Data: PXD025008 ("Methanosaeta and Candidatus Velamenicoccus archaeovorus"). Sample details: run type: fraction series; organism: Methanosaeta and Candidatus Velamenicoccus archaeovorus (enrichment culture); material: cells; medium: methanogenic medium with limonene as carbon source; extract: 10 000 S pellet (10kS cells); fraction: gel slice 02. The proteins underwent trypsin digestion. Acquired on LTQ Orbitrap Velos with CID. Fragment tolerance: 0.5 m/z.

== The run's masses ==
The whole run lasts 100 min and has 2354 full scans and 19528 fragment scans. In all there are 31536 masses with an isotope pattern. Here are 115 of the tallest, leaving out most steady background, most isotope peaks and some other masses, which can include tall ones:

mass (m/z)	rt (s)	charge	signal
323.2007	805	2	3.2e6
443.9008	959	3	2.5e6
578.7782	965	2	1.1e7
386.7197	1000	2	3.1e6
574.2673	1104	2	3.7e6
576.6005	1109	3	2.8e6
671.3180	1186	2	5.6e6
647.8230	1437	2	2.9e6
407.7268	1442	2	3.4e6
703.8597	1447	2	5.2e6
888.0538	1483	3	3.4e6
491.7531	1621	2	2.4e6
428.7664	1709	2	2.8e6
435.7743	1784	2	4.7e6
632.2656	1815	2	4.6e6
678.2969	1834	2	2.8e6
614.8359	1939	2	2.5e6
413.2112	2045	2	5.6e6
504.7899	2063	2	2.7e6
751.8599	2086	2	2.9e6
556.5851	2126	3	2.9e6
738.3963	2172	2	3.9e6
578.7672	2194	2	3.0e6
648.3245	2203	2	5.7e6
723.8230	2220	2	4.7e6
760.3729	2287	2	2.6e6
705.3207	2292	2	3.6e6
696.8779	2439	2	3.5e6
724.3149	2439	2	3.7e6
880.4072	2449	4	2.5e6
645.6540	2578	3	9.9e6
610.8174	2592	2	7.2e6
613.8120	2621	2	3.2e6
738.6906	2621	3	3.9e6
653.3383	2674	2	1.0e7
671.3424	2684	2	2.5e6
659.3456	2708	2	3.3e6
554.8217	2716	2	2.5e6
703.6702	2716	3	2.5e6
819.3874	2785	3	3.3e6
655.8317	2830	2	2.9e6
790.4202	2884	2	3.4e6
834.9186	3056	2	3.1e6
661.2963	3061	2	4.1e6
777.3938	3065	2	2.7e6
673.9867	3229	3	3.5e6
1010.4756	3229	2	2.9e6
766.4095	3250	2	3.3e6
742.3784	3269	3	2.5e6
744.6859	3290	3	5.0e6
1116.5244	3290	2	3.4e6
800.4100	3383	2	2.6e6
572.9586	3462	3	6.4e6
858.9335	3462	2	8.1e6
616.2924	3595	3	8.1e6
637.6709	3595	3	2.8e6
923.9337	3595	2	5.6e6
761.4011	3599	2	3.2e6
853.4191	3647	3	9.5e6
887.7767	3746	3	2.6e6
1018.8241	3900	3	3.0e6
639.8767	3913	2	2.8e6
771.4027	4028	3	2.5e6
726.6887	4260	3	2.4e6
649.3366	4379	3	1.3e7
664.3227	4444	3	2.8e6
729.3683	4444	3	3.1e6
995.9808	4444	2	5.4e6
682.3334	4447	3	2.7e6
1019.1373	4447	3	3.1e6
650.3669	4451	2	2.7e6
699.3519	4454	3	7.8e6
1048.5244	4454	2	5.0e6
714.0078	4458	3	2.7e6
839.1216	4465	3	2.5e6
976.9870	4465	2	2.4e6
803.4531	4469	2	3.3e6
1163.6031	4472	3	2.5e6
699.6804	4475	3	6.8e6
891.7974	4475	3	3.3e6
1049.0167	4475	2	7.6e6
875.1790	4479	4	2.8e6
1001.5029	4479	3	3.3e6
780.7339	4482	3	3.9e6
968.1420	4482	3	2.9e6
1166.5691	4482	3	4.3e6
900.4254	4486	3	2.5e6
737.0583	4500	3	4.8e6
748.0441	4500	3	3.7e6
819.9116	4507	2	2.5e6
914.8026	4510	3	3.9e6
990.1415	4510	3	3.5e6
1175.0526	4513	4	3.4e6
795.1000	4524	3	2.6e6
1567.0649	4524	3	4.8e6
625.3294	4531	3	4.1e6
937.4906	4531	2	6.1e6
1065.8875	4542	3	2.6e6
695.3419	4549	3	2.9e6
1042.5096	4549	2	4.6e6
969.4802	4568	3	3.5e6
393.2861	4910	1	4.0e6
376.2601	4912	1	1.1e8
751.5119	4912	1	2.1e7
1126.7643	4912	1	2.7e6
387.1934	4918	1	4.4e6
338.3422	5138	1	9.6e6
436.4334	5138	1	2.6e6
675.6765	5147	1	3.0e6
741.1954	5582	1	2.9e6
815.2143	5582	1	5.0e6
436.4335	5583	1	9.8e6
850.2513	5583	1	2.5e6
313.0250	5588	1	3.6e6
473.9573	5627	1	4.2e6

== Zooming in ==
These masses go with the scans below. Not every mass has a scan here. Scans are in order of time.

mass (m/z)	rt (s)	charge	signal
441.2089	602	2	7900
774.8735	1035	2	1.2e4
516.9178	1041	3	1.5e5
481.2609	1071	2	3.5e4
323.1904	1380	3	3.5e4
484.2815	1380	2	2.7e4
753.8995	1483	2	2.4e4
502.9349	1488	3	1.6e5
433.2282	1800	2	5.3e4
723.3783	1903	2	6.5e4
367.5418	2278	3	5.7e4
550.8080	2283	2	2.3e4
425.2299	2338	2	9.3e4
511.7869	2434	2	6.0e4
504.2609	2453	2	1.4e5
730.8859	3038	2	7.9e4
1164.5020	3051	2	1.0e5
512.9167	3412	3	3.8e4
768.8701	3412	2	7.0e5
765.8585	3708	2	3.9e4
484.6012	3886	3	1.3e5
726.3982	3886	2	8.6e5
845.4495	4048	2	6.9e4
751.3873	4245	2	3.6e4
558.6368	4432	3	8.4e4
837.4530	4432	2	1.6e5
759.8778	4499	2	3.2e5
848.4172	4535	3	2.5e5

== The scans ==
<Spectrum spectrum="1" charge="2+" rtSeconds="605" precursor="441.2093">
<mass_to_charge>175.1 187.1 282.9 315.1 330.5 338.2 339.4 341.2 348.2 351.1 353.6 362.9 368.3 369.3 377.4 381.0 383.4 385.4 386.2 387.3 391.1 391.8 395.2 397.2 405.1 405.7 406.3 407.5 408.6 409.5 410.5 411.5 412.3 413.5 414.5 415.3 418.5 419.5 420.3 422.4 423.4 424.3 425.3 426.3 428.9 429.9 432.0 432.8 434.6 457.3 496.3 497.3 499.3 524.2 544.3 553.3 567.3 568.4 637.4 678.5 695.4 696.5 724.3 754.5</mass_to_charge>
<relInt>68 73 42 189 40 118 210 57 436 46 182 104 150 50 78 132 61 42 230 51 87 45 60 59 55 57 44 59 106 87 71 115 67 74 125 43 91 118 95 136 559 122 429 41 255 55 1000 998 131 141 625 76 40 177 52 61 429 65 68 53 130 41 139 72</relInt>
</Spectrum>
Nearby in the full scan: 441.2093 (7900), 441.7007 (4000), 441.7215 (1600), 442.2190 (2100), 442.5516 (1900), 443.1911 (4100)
First choice: ADQAASYR - secure
Peak assignments:
mz,ion
175.1,y1+
187.1,b2+
315.1,b3+
338.2,y2+
348.2,y6++
368.3,b4-H2O+
386.2,b4+
387.3,b4+ iso1
405.7,y7++
425.3,y3+
426.3,y3+ iso1
432.0,parent-H2O++
457.3,b5+
496.3,y4+
497.3,y4+ iso1
544.3,b6+
567.3,y5+
568.4,y5+ iso1
695.4,y6+
696.5,y6+ iso1

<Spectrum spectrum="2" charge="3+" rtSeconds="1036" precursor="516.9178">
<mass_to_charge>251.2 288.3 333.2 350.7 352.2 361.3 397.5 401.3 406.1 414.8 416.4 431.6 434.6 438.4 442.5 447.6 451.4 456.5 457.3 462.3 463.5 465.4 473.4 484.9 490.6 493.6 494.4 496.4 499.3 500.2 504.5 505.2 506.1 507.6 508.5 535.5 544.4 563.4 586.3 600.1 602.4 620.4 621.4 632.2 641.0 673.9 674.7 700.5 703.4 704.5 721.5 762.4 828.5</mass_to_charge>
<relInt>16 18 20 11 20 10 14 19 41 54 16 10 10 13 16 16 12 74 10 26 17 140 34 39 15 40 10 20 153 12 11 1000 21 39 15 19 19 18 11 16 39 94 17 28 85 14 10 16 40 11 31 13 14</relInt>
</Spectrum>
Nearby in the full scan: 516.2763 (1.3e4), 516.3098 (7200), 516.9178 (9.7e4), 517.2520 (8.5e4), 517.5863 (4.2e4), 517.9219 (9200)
First choice: IHSTFNQTGTETGR - secure
Peak assignments:
mz,ion
414.8,b7++
456.5,b8-H2O++
462.3,y4+
465.4,b8++
484.9,b9-H2O++
602.4,y6-H2O+
620.4,y6+
621.4,y6+ iso1
641.0,y12-H2O++
703.4,y7-H2O+
704.5,y7-H2O+ iso1
721.5,y7+

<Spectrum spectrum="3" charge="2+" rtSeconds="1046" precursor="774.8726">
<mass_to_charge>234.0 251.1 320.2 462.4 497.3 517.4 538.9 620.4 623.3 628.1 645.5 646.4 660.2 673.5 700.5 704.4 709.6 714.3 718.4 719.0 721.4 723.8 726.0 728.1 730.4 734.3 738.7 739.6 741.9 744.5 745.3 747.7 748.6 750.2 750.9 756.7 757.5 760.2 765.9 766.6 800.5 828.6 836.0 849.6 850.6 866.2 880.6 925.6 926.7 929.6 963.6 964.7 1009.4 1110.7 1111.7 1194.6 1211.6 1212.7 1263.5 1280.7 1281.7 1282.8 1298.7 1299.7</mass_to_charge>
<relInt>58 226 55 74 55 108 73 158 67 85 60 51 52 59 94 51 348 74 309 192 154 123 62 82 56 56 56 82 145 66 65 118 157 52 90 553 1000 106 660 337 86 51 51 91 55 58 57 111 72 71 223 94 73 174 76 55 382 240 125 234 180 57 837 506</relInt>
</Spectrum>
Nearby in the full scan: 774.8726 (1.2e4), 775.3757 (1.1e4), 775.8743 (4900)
The same neutral mass as scan 2, in a different charge state and at about the same time. The peaks in common include that scan's y4+, y6+ and y7+.
First choice: IHSTFNQTGTETGR - secure
Peak assignments:
mz,ion
251.1,b2+
320.2,b3-H2O+
462.4,y4+
620.4,y6+
700.5,b6+
704.4,y7-NH3+
709.6,y13-H2O++
718.4,y13++
721.4,y7+
765.9,parent-H2O++
828.6,b7+
849.6,y8+
850.6,y8+ iso1
929.6,b8+
963.6,y9+
964.7,y9+ iso1
1110.7,y10+
1111.7,y10+ iso1
1194.6,y11-NH3+
1211.6,y11+
1212.7,y11+ iso1
1280.7,y12-H2O+
1298.7,y12+
1299.7,y12+ iso1

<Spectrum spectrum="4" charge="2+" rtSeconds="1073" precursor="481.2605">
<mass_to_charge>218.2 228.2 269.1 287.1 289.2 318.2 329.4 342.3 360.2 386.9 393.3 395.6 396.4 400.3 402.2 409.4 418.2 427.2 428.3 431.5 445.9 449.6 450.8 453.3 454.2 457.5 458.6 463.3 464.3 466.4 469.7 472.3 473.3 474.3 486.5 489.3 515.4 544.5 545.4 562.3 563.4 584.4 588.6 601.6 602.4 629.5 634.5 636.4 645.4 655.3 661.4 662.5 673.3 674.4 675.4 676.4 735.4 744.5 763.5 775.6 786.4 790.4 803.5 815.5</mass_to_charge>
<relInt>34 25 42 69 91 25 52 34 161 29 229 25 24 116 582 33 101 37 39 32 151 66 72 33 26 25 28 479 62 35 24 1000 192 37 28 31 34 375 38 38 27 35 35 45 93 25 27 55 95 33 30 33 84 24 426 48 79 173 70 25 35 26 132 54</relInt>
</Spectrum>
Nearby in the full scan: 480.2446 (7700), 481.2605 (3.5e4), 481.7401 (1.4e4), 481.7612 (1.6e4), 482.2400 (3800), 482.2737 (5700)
First choice: ASQMAIAAAK - secure
Peak assignments:
mz,ion
218.2,y2+
269.1,b3-H2O+
287.1,b3+
289.2,y3+
360.2,y4+
400.3,b4-H2O+
402.2,y8++
418.2,b4+
445.9,y9++
472.3,parent-H2O++
473.3,y5+
474.3,y5+ iso1
489.3,b5+
544.5,y6+
545.4,y6+ iso1
584.4,b6-H2O+
602.4,b6+
655.3,b7-H2O+
673.3,b7+
674.4,b7+ iso1
675.4,y7+
676.4,y7+ iso1
744.5,b8+
803.5,y8+
815.5,b9+

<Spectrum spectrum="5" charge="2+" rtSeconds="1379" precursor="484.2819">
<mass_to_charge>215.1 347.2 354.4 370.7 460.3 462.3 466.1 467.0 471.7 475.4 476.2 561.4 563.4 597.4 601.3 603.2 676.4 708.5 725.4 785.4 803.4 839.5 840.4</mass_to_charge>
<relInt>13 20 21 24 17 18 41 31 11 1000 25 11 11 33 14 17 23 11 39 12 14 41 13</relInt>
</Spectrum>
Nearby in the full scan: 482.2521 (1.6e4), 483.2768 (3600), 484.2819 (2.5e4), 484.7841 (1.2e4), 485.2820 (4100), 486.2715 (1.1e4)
First choice: EIQHLSIK - secure
Peak assignments:
mz,ion
347.2,y3+
475.4,parent-H2O++
597.4,y5+
725.4,y6+
803.4,b7-H2O+

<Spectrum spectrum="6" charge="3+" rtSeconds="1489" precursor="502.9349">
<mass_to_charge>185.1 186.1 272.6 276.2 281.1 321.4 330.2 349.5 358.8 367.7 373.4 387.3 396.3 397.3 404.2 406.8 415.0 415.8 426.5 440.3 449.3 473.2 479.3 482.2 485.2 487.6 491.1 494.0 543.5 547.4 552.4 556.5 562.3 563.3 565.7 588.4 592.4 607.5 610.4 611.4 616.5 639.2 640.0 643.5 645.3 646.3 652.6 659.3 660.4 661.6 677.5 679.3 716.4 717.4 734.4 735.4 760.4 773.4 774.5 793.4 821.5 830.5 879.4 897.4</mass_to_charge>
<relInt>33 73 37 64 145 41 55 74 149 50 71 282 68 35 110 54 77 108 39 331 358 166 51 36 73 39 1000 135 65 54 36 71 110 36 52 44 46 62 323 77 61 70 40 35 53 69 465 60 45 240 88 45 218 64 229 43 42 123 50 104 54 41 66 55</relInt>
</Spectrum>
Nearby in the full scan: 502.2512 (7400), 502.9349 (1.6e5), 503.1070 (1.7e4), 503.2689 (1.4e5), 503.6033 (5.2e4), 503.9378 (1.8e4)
First choice: GKPITIYGDGTQTR - secure
Peak assignments:
mz,ion
186.1,b2+
276.2,y2+
358.8,y7-H2O++
367.7,y7++
387.3,b7++
396.3,b4+
404.2,y3+
415.8,b8++
440.3,y8-H2O++
449.3,y8++
473.2,b9++
479.3,b5-H2O+
552.4,b11++
556.5,y10++
562.3,y5+
563.3,y5+ iso1
592.4,b6-H2O+
610.4,b6+
611.4,b6+ iso1
652.6,y12-H2O++
659.3,y6-H2O+
661.6,y12++
677.5,y6+
716.4,y7-H2O+ or y13-H2O++
734.4,y7+
735.4,y7+ iso1
773.4,b7+
774.5,b7+ iso1
830.5,b8+
897.4,y8+

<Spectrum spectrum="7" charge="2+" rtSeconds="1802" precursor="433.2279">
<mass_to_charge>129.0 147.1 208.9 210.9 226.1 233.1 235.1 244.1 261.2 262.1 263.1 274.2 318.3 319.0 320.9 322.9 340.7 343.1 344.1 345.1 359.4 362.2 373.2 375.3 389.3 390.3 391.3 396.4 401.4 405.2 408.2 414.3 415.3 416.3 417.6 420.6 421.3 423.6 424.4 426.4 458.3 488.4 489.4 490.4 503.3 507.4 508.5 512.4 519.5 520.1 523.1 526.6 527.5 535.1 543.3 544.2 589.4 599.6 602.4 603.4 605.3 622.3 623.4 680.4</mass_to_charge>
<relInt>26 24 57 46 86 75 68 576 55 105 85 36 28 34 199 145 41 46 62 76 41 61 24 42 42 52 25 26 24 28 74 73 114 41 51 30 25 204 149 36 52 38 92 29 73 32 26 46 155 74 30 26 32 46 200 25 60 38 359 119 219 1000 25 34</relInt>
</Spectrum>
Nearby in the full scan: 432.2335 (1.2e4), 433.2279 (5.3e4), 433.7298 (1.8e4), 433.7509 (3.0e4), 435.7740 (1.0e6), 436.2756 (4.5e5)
First choice: FLM[Oxidation]VDPK - secure
Peak assignments:
mz,ion
147.1,y1+
226.1,y2-H2O+
244.1,y2+
261.2,b2+
390.3,b3-H2O+
408.2,b3+
458.3,y4+
489.4,b4-H2O+
490.4,b4-H2O+ iso1
507.4,b4+
605.3,y5+
622.3,b5+
623.4,b5+ iso1

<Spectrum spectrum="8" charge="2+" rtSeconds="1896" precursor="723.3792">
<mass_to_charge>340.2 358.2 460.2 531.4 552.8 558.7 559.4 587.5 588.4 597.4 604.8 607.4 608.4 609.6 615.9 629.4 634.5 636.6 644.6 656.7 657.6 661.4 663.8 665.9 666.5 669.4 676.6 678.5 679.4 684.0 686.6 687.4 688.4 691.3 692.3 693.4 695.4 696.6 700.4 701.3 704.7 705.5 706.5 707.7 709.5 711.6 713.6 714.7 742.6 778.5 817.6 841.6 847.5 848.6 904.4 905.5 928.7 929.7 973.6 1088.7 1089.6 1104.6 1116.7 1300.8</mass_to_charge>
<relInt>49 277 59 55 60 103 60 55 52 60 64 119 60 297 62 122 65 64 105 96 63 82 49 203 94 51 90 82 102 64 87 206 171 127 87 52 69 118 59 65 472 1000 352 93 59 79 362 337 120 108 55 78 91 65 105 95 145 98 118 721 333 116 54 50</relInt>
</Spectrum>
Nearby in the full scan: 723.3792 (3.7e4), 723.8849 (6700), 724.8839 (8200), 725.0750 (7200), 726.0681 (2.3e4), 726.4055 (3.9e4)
First choice: DLTSTSVIRDPNK - probable
Peak assignments:
mz,ion
340.2,y3-H2O+
358.2,y3+
587.5,b6-H2O+
609.6,y11++
629.4,y5+
665.9,y12++
686.6,b7-H2O+
704.7,b7+
742.6,y6+
817.6,b8+
841.6,y7+
928.7,y8+
929.7,y8+ iso1
973.6,b9+
1088.7,b10+
1089.6,b10+ iso1
1116.7,y10+

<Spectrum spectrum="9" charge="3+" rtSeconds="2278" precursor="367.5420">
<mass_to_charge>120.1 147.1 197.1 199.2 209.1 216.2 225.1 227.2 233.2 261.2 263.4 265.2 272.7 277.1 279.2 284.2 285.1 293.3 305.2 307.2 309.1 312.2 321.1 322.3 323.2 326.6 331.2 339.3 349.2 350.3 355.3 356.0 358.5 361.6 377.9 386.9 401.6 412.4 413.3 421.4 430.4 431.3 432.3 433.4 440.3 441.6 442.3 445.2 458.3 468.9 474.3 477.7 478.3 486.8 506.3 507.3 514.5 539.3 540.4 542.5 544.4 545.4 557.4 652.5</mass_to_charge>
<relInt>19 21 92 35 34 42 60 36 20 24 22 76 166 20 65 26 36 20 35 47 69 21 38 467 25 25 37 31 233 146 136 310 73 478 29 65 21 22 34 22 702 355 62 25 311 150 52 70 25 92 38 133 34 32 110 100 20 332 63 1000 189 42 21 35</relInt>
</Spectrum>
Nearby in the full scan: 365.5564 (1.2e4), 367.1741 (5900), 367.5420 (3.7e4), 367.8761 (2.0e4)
First choice: QLSEVLFHK - secure
Peak assignments:
mz,ion
120.1,immonium F
147.1,y1+
272.7,y4++
284.2,y2+
322.3,y5++
361.6,parent-H2O+++
430.4,y7++
458.3,b4+
468.9,b8-H2O++
477.7,b8++ or y8-H2O++
544.4,y4+
545.4,y4+ iso1
557.4,b5+

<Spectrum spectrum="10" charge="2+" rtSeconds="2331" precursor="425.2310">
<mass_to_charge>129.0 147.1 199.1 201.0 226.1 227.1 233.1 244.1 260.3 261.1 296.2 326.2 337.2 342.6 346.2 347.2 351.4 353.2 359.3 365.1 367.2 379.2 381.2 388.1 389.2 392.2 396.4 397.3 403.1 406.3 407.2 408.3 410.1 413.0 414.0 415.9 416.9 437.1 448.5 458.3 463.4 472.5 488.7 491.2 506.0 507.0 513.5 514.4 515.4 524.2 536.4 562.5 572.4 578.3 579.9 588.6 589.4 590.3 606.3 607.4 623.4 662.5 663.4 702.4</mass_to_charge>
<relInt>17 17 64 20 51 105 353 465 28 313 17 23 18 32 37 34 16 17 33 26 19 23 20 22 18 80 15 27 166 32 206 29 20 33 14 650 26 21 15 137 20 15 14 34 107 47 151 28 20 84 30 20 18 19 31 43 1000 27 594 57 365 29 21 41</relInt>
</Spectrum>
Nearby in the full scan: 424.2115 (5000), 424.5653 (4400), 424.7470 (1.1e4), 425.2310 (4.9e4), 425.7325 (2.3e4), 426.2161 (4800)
Against scan 7, the neutral mass is about 15.99 Da lighter. Shared peaks include scan 7's b2+, y2+ and y4+. Moved by the same mass: that scan's b3+ to 392.2, b4+ to 491.2, b5+ to 606.3, y5+ to 589.4.
First choice: FLMVDPK - secure
Peak assignments:
mz,ion
226.1,y2-H2O+
227.1,y2-NH3+
233.1,a2+
244.1,y2+
261.1,b2+
359.3,y3+
392.2,b3+
415.9,parent-H2O++
458.3,y4+
491.2,b4+
589.4,y5+
590.3,y5+ iso1
606.3,b5+
607.4,b5+ iso1
702.4,y6+

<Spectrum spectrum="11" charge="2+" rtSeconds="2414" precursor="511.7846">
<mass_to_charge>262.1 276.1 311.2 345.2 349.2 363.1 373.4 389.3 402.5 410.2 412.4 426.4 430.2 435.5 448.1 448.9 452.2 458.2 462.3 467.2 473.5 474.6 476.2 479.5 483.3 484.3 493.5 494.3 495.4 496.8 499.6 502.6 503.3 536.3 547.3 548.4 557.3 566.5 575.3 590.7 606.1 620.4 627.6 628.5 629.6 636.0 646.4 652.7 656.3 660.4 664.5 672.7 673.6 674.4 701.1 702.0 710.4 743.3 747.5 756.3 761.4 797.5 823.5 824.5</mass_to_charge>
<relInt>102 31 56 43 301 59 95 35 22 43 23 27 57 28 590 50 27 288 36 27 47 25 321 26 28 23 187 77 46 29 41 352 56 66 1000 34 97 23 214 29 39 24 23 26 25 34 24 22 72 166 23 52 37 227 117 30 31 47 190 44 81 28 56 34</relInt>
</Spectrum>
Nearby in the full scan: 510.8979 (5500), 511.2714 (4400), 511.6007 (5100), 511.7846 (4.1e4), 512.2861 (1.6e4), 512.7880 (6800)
First choice: AGFSIVVSSR - secure
Peak assignments:
mz,ion
262.1,y2+
276.1,b3+
345.2,b4-H2O+
349.2,y3+
363.1,b4+
430.2,y4-H2O+
448.1,y4+
448.9,y4+ iso1
458.2,b5-H2O+
476.2,b5+
502.6,parent-H2O++
547.3,y5+
548.4,y5+ iso1
557.3,b6-H2O+
575.3,b6+
656.3,b7-H2O+
660.4,y6+
674.4,b7+
747.5,y7+
761.4,b8+

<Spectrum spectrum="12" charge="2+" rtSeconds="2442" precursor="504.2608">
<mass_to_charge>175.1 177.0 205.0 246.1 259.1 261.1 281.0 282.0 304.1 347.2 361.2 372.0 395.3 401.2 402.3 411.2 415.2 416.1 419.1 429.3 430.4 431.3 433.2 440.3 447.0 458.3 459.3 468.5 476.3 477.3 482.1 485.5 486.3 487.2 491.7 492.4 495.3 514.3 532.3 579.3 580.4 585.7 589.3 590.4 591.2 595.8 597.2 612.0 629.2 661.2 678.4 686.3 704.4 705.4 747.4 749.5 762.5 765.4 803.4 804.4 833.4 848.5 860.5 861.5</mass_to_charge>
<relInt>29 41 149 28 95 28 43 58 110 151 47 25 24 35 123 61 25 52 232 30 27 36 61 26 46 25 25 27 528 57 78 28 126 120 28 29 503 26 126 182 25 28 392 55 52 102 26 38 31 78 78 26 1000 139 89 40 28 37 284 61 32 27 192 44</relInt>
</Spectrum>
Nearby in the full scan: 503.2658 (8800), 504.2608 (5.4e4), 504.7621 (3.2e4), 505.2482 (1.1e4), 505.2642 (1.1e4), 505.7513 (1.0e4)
First choice: FGVDLETAR - secure
Peak assignments:
mz,ion
175.1,y1+
177.0,a2+
205.0,b2+
246.1,y2+
304.1,b3+
347.2,y3+
401.2,b4-H2O+
402.3,y7++
419.1,b4+
458.3,y4-H2O+
476.3,y4+
477.3,y4+ iso1
495.3,parent-H2O++
514.3,b5-H2O+
532.3,b5+
589.3,y5+
590.4,y5+ iso1
661.2,b6+
686.3,y6-H2O+
704.4,y6+
705.4,y6+ iso1
762.5,b7+
803.4,y7+
804.4,y7+ iso1
833.4,b8+
860.5,y8+
861.5,y8+ iso1

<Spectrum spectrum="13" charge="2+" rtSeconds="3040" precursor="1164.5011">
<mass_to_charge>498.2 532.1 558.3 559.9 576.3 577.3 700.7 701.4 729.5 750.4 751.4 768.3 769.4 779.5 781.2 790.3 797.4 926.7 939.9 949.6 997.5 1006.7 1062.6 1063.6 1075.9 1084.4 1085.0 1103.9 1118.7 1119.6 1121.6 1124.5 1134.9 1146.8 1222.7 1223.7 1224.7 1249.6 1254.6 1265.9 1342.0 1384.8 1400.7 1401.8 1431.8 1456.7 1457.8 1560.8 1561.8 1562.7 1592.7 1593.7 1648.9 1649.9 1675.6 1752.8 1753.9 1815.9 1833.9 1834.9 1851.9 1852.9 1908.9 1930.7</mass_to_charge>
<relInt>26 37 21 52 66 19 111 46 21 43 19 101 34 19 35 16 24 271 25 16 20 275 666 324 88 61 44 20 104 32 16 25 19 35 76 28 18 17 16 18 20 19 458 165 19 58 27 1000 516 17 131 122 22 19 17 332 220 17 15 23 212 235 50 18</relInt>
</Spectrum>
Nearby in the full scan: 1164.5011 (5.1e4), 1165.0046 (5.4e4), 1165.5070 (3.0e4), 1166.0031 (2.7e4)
First choice: no peptide assigned

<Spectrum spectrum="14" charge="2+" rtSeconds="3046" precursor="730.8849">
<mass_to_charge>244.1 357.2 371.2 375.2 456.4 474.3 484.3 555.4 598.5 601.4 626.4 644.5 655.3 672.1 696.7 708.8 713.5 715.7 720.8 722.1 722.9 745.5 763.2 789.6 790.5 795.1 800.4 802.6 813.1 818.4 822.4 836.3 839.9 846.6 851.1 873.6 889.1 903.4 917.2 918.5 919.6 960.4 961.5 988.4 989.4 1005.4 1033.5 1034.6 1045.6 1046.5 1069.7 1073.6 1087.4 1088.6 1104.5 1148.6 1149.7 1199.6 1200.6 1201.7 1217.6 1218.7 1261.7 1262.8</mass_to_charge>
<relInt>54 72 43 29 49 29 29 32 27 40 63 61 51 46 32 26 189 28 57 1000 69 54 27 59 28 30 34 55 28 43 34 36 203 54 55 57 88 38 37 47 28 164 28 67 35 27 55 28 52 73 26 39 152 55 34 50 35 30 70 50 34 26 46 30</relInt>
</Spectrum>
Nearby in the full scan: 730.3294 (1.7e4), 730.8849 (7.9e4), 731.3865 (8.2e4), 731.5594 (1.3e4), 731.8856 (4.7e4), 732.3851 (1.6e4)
First choice: QALDDEYAVVIPK - secure
Peak assignments:
mz,ion
244.1,y2+
357.2,y3+
456.4,y4+
555.4,y5+
626.4,y6+
655.3,b6-NH3+
722.1,parent-H2O++
789.6,y7+
790.5,y7+ iso1
918.5,y8+
919.6,y8+ iso1
988.4,b9-NH3+
989.4,b9-NH3+ iso1
1005.4,b9+
1033.5,y9+
1034.6,y9+ iso1
1087.4,b10-NH3+
1088.6,b10-NH3+ iso1
1104.5,b10+
1148.6,y10+
1149.7,y10+ iso1
1199.6,b11-H2O+
1200.6,b11-NH3+
1201.7,b11-NH3+ iso1
1217.6,b11+
1218.7,b11+ iso1
1261.7,y11+
1262.8,y11+ iso1

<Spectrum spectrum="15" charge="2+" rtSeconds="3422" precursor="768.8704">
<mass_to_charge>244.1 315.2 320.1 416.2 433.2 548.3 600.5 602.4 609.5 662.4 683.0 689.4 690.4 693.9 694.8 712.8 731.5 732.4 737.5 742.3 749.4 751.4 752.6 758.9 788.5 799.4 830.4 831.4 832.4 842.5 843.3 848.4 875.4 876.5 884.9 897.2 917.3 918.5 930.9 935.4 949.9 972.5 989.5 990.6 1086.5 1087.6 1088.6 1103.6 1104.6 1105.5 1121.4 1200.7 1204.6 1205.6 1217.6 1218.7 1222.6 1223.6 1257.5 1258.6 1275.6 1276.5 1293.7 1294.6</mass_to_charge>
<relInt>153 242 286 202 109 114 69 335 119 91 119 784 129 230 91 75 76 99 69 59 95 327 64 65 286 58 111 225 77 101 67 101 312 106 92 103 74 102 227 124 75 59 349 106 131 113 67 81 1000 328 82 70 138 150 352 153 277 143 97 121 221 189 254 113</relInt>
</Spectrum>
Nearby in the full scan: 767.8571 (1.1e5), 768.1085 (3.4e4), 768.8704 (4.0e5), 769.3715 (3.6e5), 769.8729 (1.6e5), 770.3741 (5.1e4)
First choice: DGFIDNSVSWTAPK - secure
Peak assignments:
mz,ion
244.1,y2+
315.2,y3+
320.1,b3+
416.2,y4+
433.2,b4+
548.3,b5+
600.5,y11-H2O++
602.4,y5+
609.5,y11++
662.4,b6+
683.0,y12++
689.4,y6+
690.4,y6+ iso1
731.5,b7-H2O+
732.4,b7-NH3+
749.4,b7+
788.5,y7+
830.4,b8-H2O+
831.4,b8-NH3+
832.4,b8-NH3+ iso1
848.4,b8+
875.4,y8+
876.5,y8+ iso1
917.3,b9-H2O+
918.5,b9-NH3+
935.4,b9+
972.5,y9-NH3+
989.5,y9+
990.6,y9+ iso1
1086.5,y10-H2O+
1087.6,y10-H2O+ iso1
1104.6,y10+
1105.5,y10+ iso1
1121.4,b10+
1200.7,y11-NH3+
1204.6,b11-H2O+
1205.6,b11-NH3+
1217.6,y11+
1218.7,y11+ iso1
1222.6,b11+
1223.6,b11+ iso1
1275.6,b12-H2O+
1293.7,b12+
1294.6,b12+ iso1

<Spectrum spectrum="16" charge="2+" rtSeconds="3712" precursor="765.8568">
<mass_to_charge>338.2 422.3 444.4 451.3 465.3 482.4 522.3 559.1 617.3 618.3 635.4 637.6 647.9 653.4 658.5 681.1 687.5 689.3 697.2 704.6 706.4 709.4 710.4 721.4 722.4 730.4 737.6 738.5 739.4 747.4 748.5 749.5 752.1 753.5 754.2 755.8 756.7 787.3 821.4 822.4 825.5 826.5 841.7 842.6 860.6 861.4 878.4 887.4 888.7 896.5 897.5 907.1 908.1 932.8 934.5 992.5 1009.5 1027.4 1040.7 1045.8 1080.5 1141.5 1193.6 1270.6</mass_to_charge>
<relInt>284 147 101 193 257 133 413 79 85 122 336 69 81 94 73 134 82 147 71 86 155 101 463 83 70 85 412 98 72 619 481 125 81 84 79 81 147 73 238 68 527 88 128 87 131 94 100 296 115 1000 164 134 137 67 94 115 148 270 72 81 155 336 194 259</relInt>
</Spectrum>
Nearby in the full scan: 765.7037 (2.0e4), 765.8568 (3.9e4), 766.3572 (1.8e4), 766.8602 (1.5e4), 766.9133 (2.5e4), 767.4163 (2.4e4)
First choice: LFENMADGMAIYR - secure
Peak assignments:
mz,ion
338.2,y2+
451.3,y3+
522.3,y4+
617.3,b5-H2O+
618.3,b5-NH3+
635.4,b5+ or y5-H2O+
653.4,y5+
689.3,b6-NH3+
706.4,b6+
709.4,y12++
710.4,y6+
821.4,b7+
822.4,b7+ iso1
825.5,y7+
826.5,y7+ iso1
878.4,b8+
896.5,y8+
897.5,y8+ iso1
992.5,b9-NH3+
1009.5,b9+
1027.4,y9+
1080.5,b10+
1141.5,y10+
1193.6,b11+
1270.6,y11+

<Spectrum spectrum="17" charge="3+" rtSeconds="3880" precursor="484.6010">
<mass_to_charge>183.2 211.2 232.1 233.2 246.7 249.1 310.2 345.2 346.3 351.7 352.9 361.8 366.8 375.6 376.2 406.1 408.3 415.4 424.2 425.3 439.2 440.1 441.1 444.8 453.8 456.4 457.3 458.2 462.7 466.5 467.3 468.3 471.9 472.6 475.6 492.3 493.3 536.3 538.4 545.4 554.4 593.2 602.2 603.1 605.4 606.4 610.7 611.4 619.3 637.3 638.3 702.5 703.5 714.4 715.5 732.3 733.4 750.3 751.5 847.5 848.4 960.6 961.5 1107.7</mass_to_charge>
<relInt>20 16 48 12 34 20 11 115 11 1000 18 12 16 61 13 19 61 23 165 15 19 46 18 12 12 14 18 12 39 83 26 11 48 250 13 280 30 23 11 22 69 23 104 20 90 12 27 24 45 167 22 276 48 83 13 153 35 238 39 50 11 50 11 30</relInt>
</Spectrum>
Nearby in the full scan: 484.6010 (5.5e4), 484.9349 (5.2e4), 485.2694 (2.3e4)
First choice: FTTGTELPLFIGR - secure
Peak assignments:
mz,ion
232.1,y2+
246.7,y4++
249.1,b2+
345.2,y3+
351.7,y6++
408.3,y7++
415.4,b8-H2O++
424.2,b8++
471.9,b9-H2O++
472.6,y8++
492.3,y4+
493.3,y4+ iso1
545.4,b10-H2O++
554.4,b10++
602.2,y11++ or b11-H2O++
605.4,y5+
606.4,y5+ iso1
619.3,b6-H2O+
637.3,b6+
638.3,b6+ iso1
702.5,y6+
703.5,y6+ iso1
732.3,b7-H2O+
733.4,b7-H2O+ iso1
750.3,b7+
751.5,b7+ iso1
847.5,b8+
848.4,b8+ iso1
960.6,b9+
961.5,b9+ iso1
1107.7,b10+

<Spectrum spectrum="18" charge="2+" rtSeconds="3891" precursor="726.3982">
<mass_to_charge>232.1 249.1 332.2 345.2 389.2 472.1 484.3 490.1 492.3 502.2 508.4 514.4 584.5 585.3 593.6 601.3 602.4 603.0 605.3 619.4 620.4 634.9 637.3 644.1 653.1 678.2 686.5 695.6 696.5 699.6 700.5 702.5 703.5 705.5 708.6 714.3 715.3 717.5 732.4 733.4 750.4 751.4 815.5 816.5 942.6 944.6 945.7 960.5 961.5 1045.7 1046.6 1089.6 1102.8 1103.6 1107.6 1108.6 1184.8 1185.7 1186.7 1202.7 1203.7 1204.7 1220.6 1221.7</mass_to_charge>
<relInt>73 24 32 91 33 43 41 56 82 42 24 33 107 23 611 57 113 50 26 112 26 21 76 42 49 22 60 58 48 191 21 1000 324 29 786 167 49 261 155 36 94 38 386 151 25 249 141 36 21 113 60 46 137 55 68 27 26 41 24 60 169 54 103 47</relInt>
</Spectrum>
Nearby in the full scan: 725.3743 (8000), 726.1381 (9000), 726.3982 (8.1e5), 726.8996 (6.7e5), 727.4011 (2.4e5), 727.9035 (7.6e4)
Same neutral mass as scan 17, in a different charge state and at about the same time. Shared peaks include that scan's b7+, b9+, b10+, y2+, y3+, y4+, y5+ and y6+.
First choice: FTTGTELPLFIGR - secure
Peak assignments:
mz,ion
232.1,y2+
249.1,b2+
332.2,b3-H2O+
345.2,y3+
389.2,b4-H2O+
492.3,y4+
508.4,b5+
593.6,y11-H2O++
602.4,y11++
605.3,y5+
619.4,b6-H2O+
620.4,b6-H2O+ iso1
637.3,b6+
702.5,y6+
703.5,y6+ iso1
717.5,parent-H2O++
732.4,b7-H2O+
733.4,b7-H2O+ iso1
750.4,b7+
751.4,b7+ iso1
815.5,y7+
816.5,y7+ iso1
942.6,b9-H2O+
944.6,y8+
945.7,y8+ iso1
960.5,b9+
961.5,b9+ iso1
1045.7,y9+
1046.6,y9+ iso1
1089.6,b10-H2O+
1102.8,y10+
1103.6,y10+ iso1
1107.6,b10+
1108.6,b10+ iso1
1185.7,y11-H2O+
1202.7,b11-H2O+
1203.7,y11+
1204.7,y11+ iso1
1220.6,b11+
1221.7,b11+ iso1

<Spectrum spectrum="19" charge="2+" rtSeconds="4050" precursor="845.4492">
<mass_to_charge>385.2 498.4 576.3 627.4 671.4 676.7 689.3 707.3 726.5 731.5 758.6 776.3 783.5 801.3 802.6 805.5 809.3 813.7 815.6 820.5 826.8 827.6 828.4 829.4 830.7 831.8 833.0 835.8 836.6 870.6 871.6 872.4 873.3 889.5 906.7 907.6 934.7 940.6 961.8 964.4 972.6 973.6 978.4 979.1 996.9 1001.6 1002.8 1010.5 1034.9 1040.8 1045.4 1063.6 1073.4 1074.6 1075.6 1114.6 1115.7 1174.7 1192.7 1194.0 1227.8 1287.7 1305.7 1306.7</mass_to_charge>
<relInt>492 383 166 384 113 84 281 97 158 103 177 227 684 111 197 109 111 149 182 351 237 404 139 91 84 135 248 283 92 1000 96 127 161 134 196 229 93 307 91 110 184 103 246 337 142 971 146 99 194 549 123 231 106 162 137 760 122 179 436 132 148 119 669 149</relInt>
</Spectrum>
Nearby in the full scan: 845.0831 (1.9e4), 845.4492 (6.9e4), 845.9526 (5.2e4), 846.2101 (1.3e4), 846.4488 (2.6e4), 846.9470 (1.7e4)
First choice: LDSM[Oxidation]ILMSGVELPIR - secure
Peak assignments:
mz,ion
385.2,y3+
498.4,y4+
576.3,b5+
627.4,y5+
671.4,b6-H2O+
689.3,b6+
726.5,y6+
731.5,y13++
783.5,y7+
820.5,b7+
870.6,y8+
871.6,y8+ iso1
889.5,b8-H2O+
907.6,b8+
964.4,b9+
1001.6,y9+
1002.8,y9+ iso1
1063.6,b10+
1114.6,y10+
1115.7,y10+ iso1
1192.7,b11+
1227.8,y11+
1287.7,b12-H2O+
1305.7,b12+
1306.7,b12+ iso1

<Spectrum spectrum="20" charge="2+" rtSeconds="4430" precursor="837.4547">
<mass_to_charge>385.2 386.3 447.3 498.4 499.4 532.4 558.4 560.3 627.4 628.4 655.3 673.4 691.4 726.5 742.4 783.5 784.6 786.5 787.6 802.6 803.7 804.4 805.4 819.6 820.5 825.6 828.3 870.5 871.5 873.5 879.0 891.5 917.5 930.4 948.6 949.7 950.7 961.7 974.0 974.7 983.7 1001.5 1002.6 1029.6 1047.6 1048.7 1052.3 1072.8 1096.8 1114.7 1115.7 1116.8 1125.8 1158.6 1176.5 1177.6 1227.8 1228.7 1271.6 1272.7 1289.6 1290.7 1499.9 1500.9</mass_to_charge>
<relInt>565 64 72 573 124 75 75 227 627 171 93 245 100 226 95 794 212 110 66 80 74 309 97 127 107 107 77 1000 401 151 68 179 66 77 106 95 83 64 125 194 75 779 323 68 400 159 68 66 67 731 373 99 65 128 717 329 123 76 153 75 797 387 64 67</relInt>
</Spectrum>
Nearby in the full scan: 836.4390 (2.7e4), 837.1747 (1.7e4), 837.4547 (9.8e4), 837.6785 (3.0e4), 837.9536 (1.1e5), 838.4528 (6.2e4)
Compared with scan 19, this peptide measures about 15.99 Da lighter. Shared peaks include scan 19's y4+, y5+, y6+, y7+, y8+, y9+, y10+ and y11+. Shifted by that mass: that scan's b5+ to 560.3, b6+ to 673.4, b7+ to 804.4, b8+ to 891.5, b10+ to 1047.6.
First choice: LDSMILMSGVELPIR - secure
Peak assignments:
mz,ion
385.2,y3+
386.3,y3+ iso1
447.3,b4+
498.4,y4+
499.4,y4+ iso1
532.4,a5+
560.3,b5+
627.4,y5+
628.4,y5+ iso1
655.3,b6-H2O+
673.4,b6+
726.5,y6+
783.5,y7+
784.6,y7+ iso1
786.5,b7-H2O+
787.6,b7-H2O+ iso1
804.4,b7+
805.4,b7+ iso1
870.5,y8+
871.5,y8+ iso1
873.5,b8-H2O+
891.5,b8+
930.4,b9-H2O+
983.7,y9-H2O+
1001.5,y9+
1002.6,y9+ iso1
1029.6,b10-H2O+
1047.6,b10+
1048.7,b10+ iso1
1096.8,y10-H2O+
1114.7,y10+
1115.7,y10+ iso1
1158.6,b11-H2O+
1176.5,b11+
1177.6,b11+ iso1
1227.8,y11+
1228.7,y11+ iso1
1271.6,b12-H2O+
1272.7,b12-H2O+ iso1
1289.6,b12+
1290.7,b12+ iso1
1499.9,b14+
1500.9,b14+ iso1

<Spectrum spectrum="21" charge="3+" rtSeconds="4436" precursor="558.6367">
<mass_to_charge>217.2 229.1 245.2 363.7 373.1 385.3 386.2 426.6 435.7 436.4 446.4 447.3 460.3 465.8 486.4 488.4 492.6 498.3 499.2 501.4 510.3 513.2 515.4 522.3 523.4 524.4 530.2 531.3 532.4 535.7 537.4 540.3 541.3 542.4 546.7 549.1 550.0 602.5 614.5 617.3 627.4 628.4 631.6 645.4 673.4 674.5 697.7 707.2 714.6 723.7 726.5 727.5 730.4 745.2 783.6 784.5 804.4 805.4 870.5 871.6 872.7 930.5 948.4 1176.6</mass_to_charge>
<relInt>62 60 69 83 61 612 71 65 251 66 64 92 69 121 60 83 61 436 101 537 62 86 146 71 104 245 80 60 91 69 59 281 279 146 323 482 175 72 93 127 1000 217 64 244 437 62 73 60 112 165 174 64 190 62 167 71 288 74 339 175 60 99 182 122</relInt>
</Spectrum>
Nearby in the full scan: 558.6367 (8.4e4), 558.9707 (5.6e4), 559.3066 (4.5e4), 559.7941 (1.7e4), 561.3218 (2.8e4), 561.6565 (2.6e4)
Same neutral mass as scan 20, in a different charge state and at about the same time. Recurring here: that scan's b7+, b11+, y3+, y4+, y5+, y6+, y7+ and y8+.
First choice: LDSMILMSGVELPIR - secure
Peak assignments:
mz,ion
229.1,b2+
363.7,y6++
385.3,y3+
386.2,y3+ iso1
435.7,y8++
446.4,b8++
447.3,b4+
465.8,b9-H2O++
498.3,y4+
499.2,y4+ iso1
501.4,y9++
515.4,b10-H2O++
524.4,b10++
549.1,y10-H2O++
614.5,y11++
627.4,y5+
628.4,y5+ iso1
645.4,b12++ or a6+
673.4,b6+
674.5,b6+ iso1
714.6,y13-H2O++
723.7,y13++
726.5,y6+
727.5,y6+ iso1
783.6,y7+
784.5,y7+ iso1
804.4,b7+
805.4,b7+ iso1
870.5,y8+
871.6,y8+ iso1
948.4,b9+
1176.6,b11+

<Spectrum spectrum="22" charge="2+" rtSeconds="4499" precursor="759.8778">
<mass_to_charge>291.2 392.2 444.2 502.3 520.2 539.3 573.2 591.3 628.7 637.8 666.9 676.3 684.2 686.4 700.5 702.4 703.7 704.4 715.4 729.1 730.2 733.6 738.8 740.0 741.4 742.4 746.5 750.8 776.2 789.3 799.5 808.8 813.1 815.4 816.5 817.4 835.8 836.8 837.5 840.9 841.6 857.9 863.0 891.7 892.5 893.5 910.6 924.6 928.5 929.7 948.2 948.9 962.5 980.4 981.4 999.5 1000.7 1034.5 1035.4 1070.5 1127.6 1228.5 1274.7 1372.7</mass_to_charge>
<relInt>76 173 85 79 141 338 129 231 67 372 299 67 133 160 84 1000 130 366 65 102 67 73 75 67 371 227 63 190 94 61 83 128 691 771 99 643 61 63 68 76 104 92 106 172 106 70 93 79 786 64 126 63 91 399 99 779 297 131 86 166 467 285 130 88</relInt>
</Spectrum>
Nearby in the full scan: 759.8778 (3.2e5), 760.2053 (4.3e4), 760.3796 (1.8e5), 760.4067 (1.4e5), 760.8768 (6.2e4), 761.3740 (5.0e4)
First choice: DEFGAALLYFTGSK - secure
Peak assignments:
mz,ion
291.2,y3+
392.2,y4+ or b3+
502.3,b5-H2O+
520.2,b5+
539.3,y5+
573.2,b6-H2O+
591.3,b6+
637.8,y12++
676.3,a7+
686.4,b7-H2O+
702.4,y6+
704.4,b7+
750.8,parent-H2O++
789.3,a8+
815.4,y7+
816.5,y7+ iso1
817.4,b8+
910.6,y8-H2O+
928.5,y8+
929.7,y8+ iso1
962.5,b9-H2O+
980.4,b9+
981.4,b9+ iso1
999.5,y9+
1070.5,y10+
1127.6,y11+
1228.5,b11+
1274.7,y12+
1372.7,b13+

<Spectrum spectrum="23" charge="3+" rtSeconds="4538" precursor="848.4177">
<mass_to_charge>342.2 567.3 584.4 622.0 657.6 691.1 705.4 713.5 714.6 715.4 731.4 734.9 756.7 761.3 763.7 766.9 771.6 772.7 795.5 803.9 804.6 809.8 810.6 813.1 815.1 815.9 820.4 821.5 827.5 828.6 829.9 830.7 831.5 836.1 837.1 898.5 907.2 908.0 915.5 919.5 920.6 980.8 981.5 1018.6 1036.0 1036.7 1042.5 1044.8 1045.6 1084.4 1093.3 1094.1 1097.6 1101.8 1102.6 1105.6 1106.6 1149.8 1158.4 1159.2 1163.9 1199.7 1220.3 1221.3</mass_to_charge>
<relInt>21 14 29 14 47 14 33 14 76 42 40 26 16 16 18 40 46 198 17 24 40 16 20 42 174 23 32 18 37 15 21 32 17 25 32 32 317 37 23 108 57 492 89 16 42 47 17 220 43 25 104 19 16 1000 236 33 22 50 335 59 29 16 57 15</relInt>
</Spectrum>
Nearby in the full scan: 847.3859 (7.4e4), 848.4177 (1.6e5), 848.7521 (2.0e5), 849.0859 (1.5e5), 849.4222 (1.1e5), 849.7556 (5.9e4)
First choice: DLINQFIASLDAHSVVDEDWQK - secure
Peak assignments:
mz,ion
342.2,b3+
584.4,b5+
657.6,y11++
705.4,y5+
731.4,b6+
771.6,y13++
772.7,y20+++
813.1,b15++
815.1,y14++
820.4,y6+
821.5,y6+ iso1
827.5,b7-NH3+
828.6,b7-NH3+ iso1
907.2,y16++
915.5,b8+
919.5,y7+
920.6,y7+ iso1
980.8,y17++
1044.8,y18++
1101.8,y19++
1105.6,y9+
1106.6,y9+ iso1
1158.4,y20++

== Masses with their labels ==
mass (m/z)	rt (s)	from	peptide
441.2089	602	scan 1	ADQAASYR
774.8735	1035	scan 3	IHSTFNQTGTETGR
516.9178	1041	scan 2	IHSTFNQTGTETGR
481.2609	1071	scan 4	ASQMAIAAAK
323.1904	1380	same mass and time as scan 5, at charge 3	EIQHLSIK
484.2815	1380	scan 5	EIQHLSIK
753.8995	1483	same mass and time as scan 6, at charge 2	GKPITIYGDGTQTR
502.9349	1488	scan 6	GKPITIYGDGTQTR
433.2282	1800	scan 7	FLM[Oxidation]VDPK
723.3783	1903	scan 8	DLTSTSVIRDPNK
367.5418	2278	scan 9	QLSEVLFHK
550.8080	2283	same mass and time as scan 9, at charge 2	QLSEVLFHK
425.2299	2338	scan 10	FLMVDPK
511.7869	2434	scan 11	AGFSIVVSSR
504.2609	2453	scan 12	FGVDLETAR
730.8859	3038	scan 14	QALDDEYAVVIPK
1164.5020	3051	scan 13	no label
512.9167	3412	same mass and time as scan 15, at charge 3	DGFIDNSVSWTAPK
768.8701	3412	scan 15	DGFIDNSVSWTAPK
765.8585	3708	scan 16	LFENMADGMAIYR
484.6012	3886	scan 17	FTTGTELPLFIGR
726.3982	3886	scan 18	FTTGTELPLFIGR
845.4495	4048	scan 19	LDSM[Oxidation]ILMSGVELPIR
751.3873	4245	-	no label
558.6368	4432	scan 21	LDSMILMSGVELPIR
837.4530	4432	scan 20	LDSMILMSGVELPIR
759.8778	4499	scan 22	DEFGAALLYFTGSK
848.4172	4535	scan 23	DLINQFIASLDAHSVVDEDWQK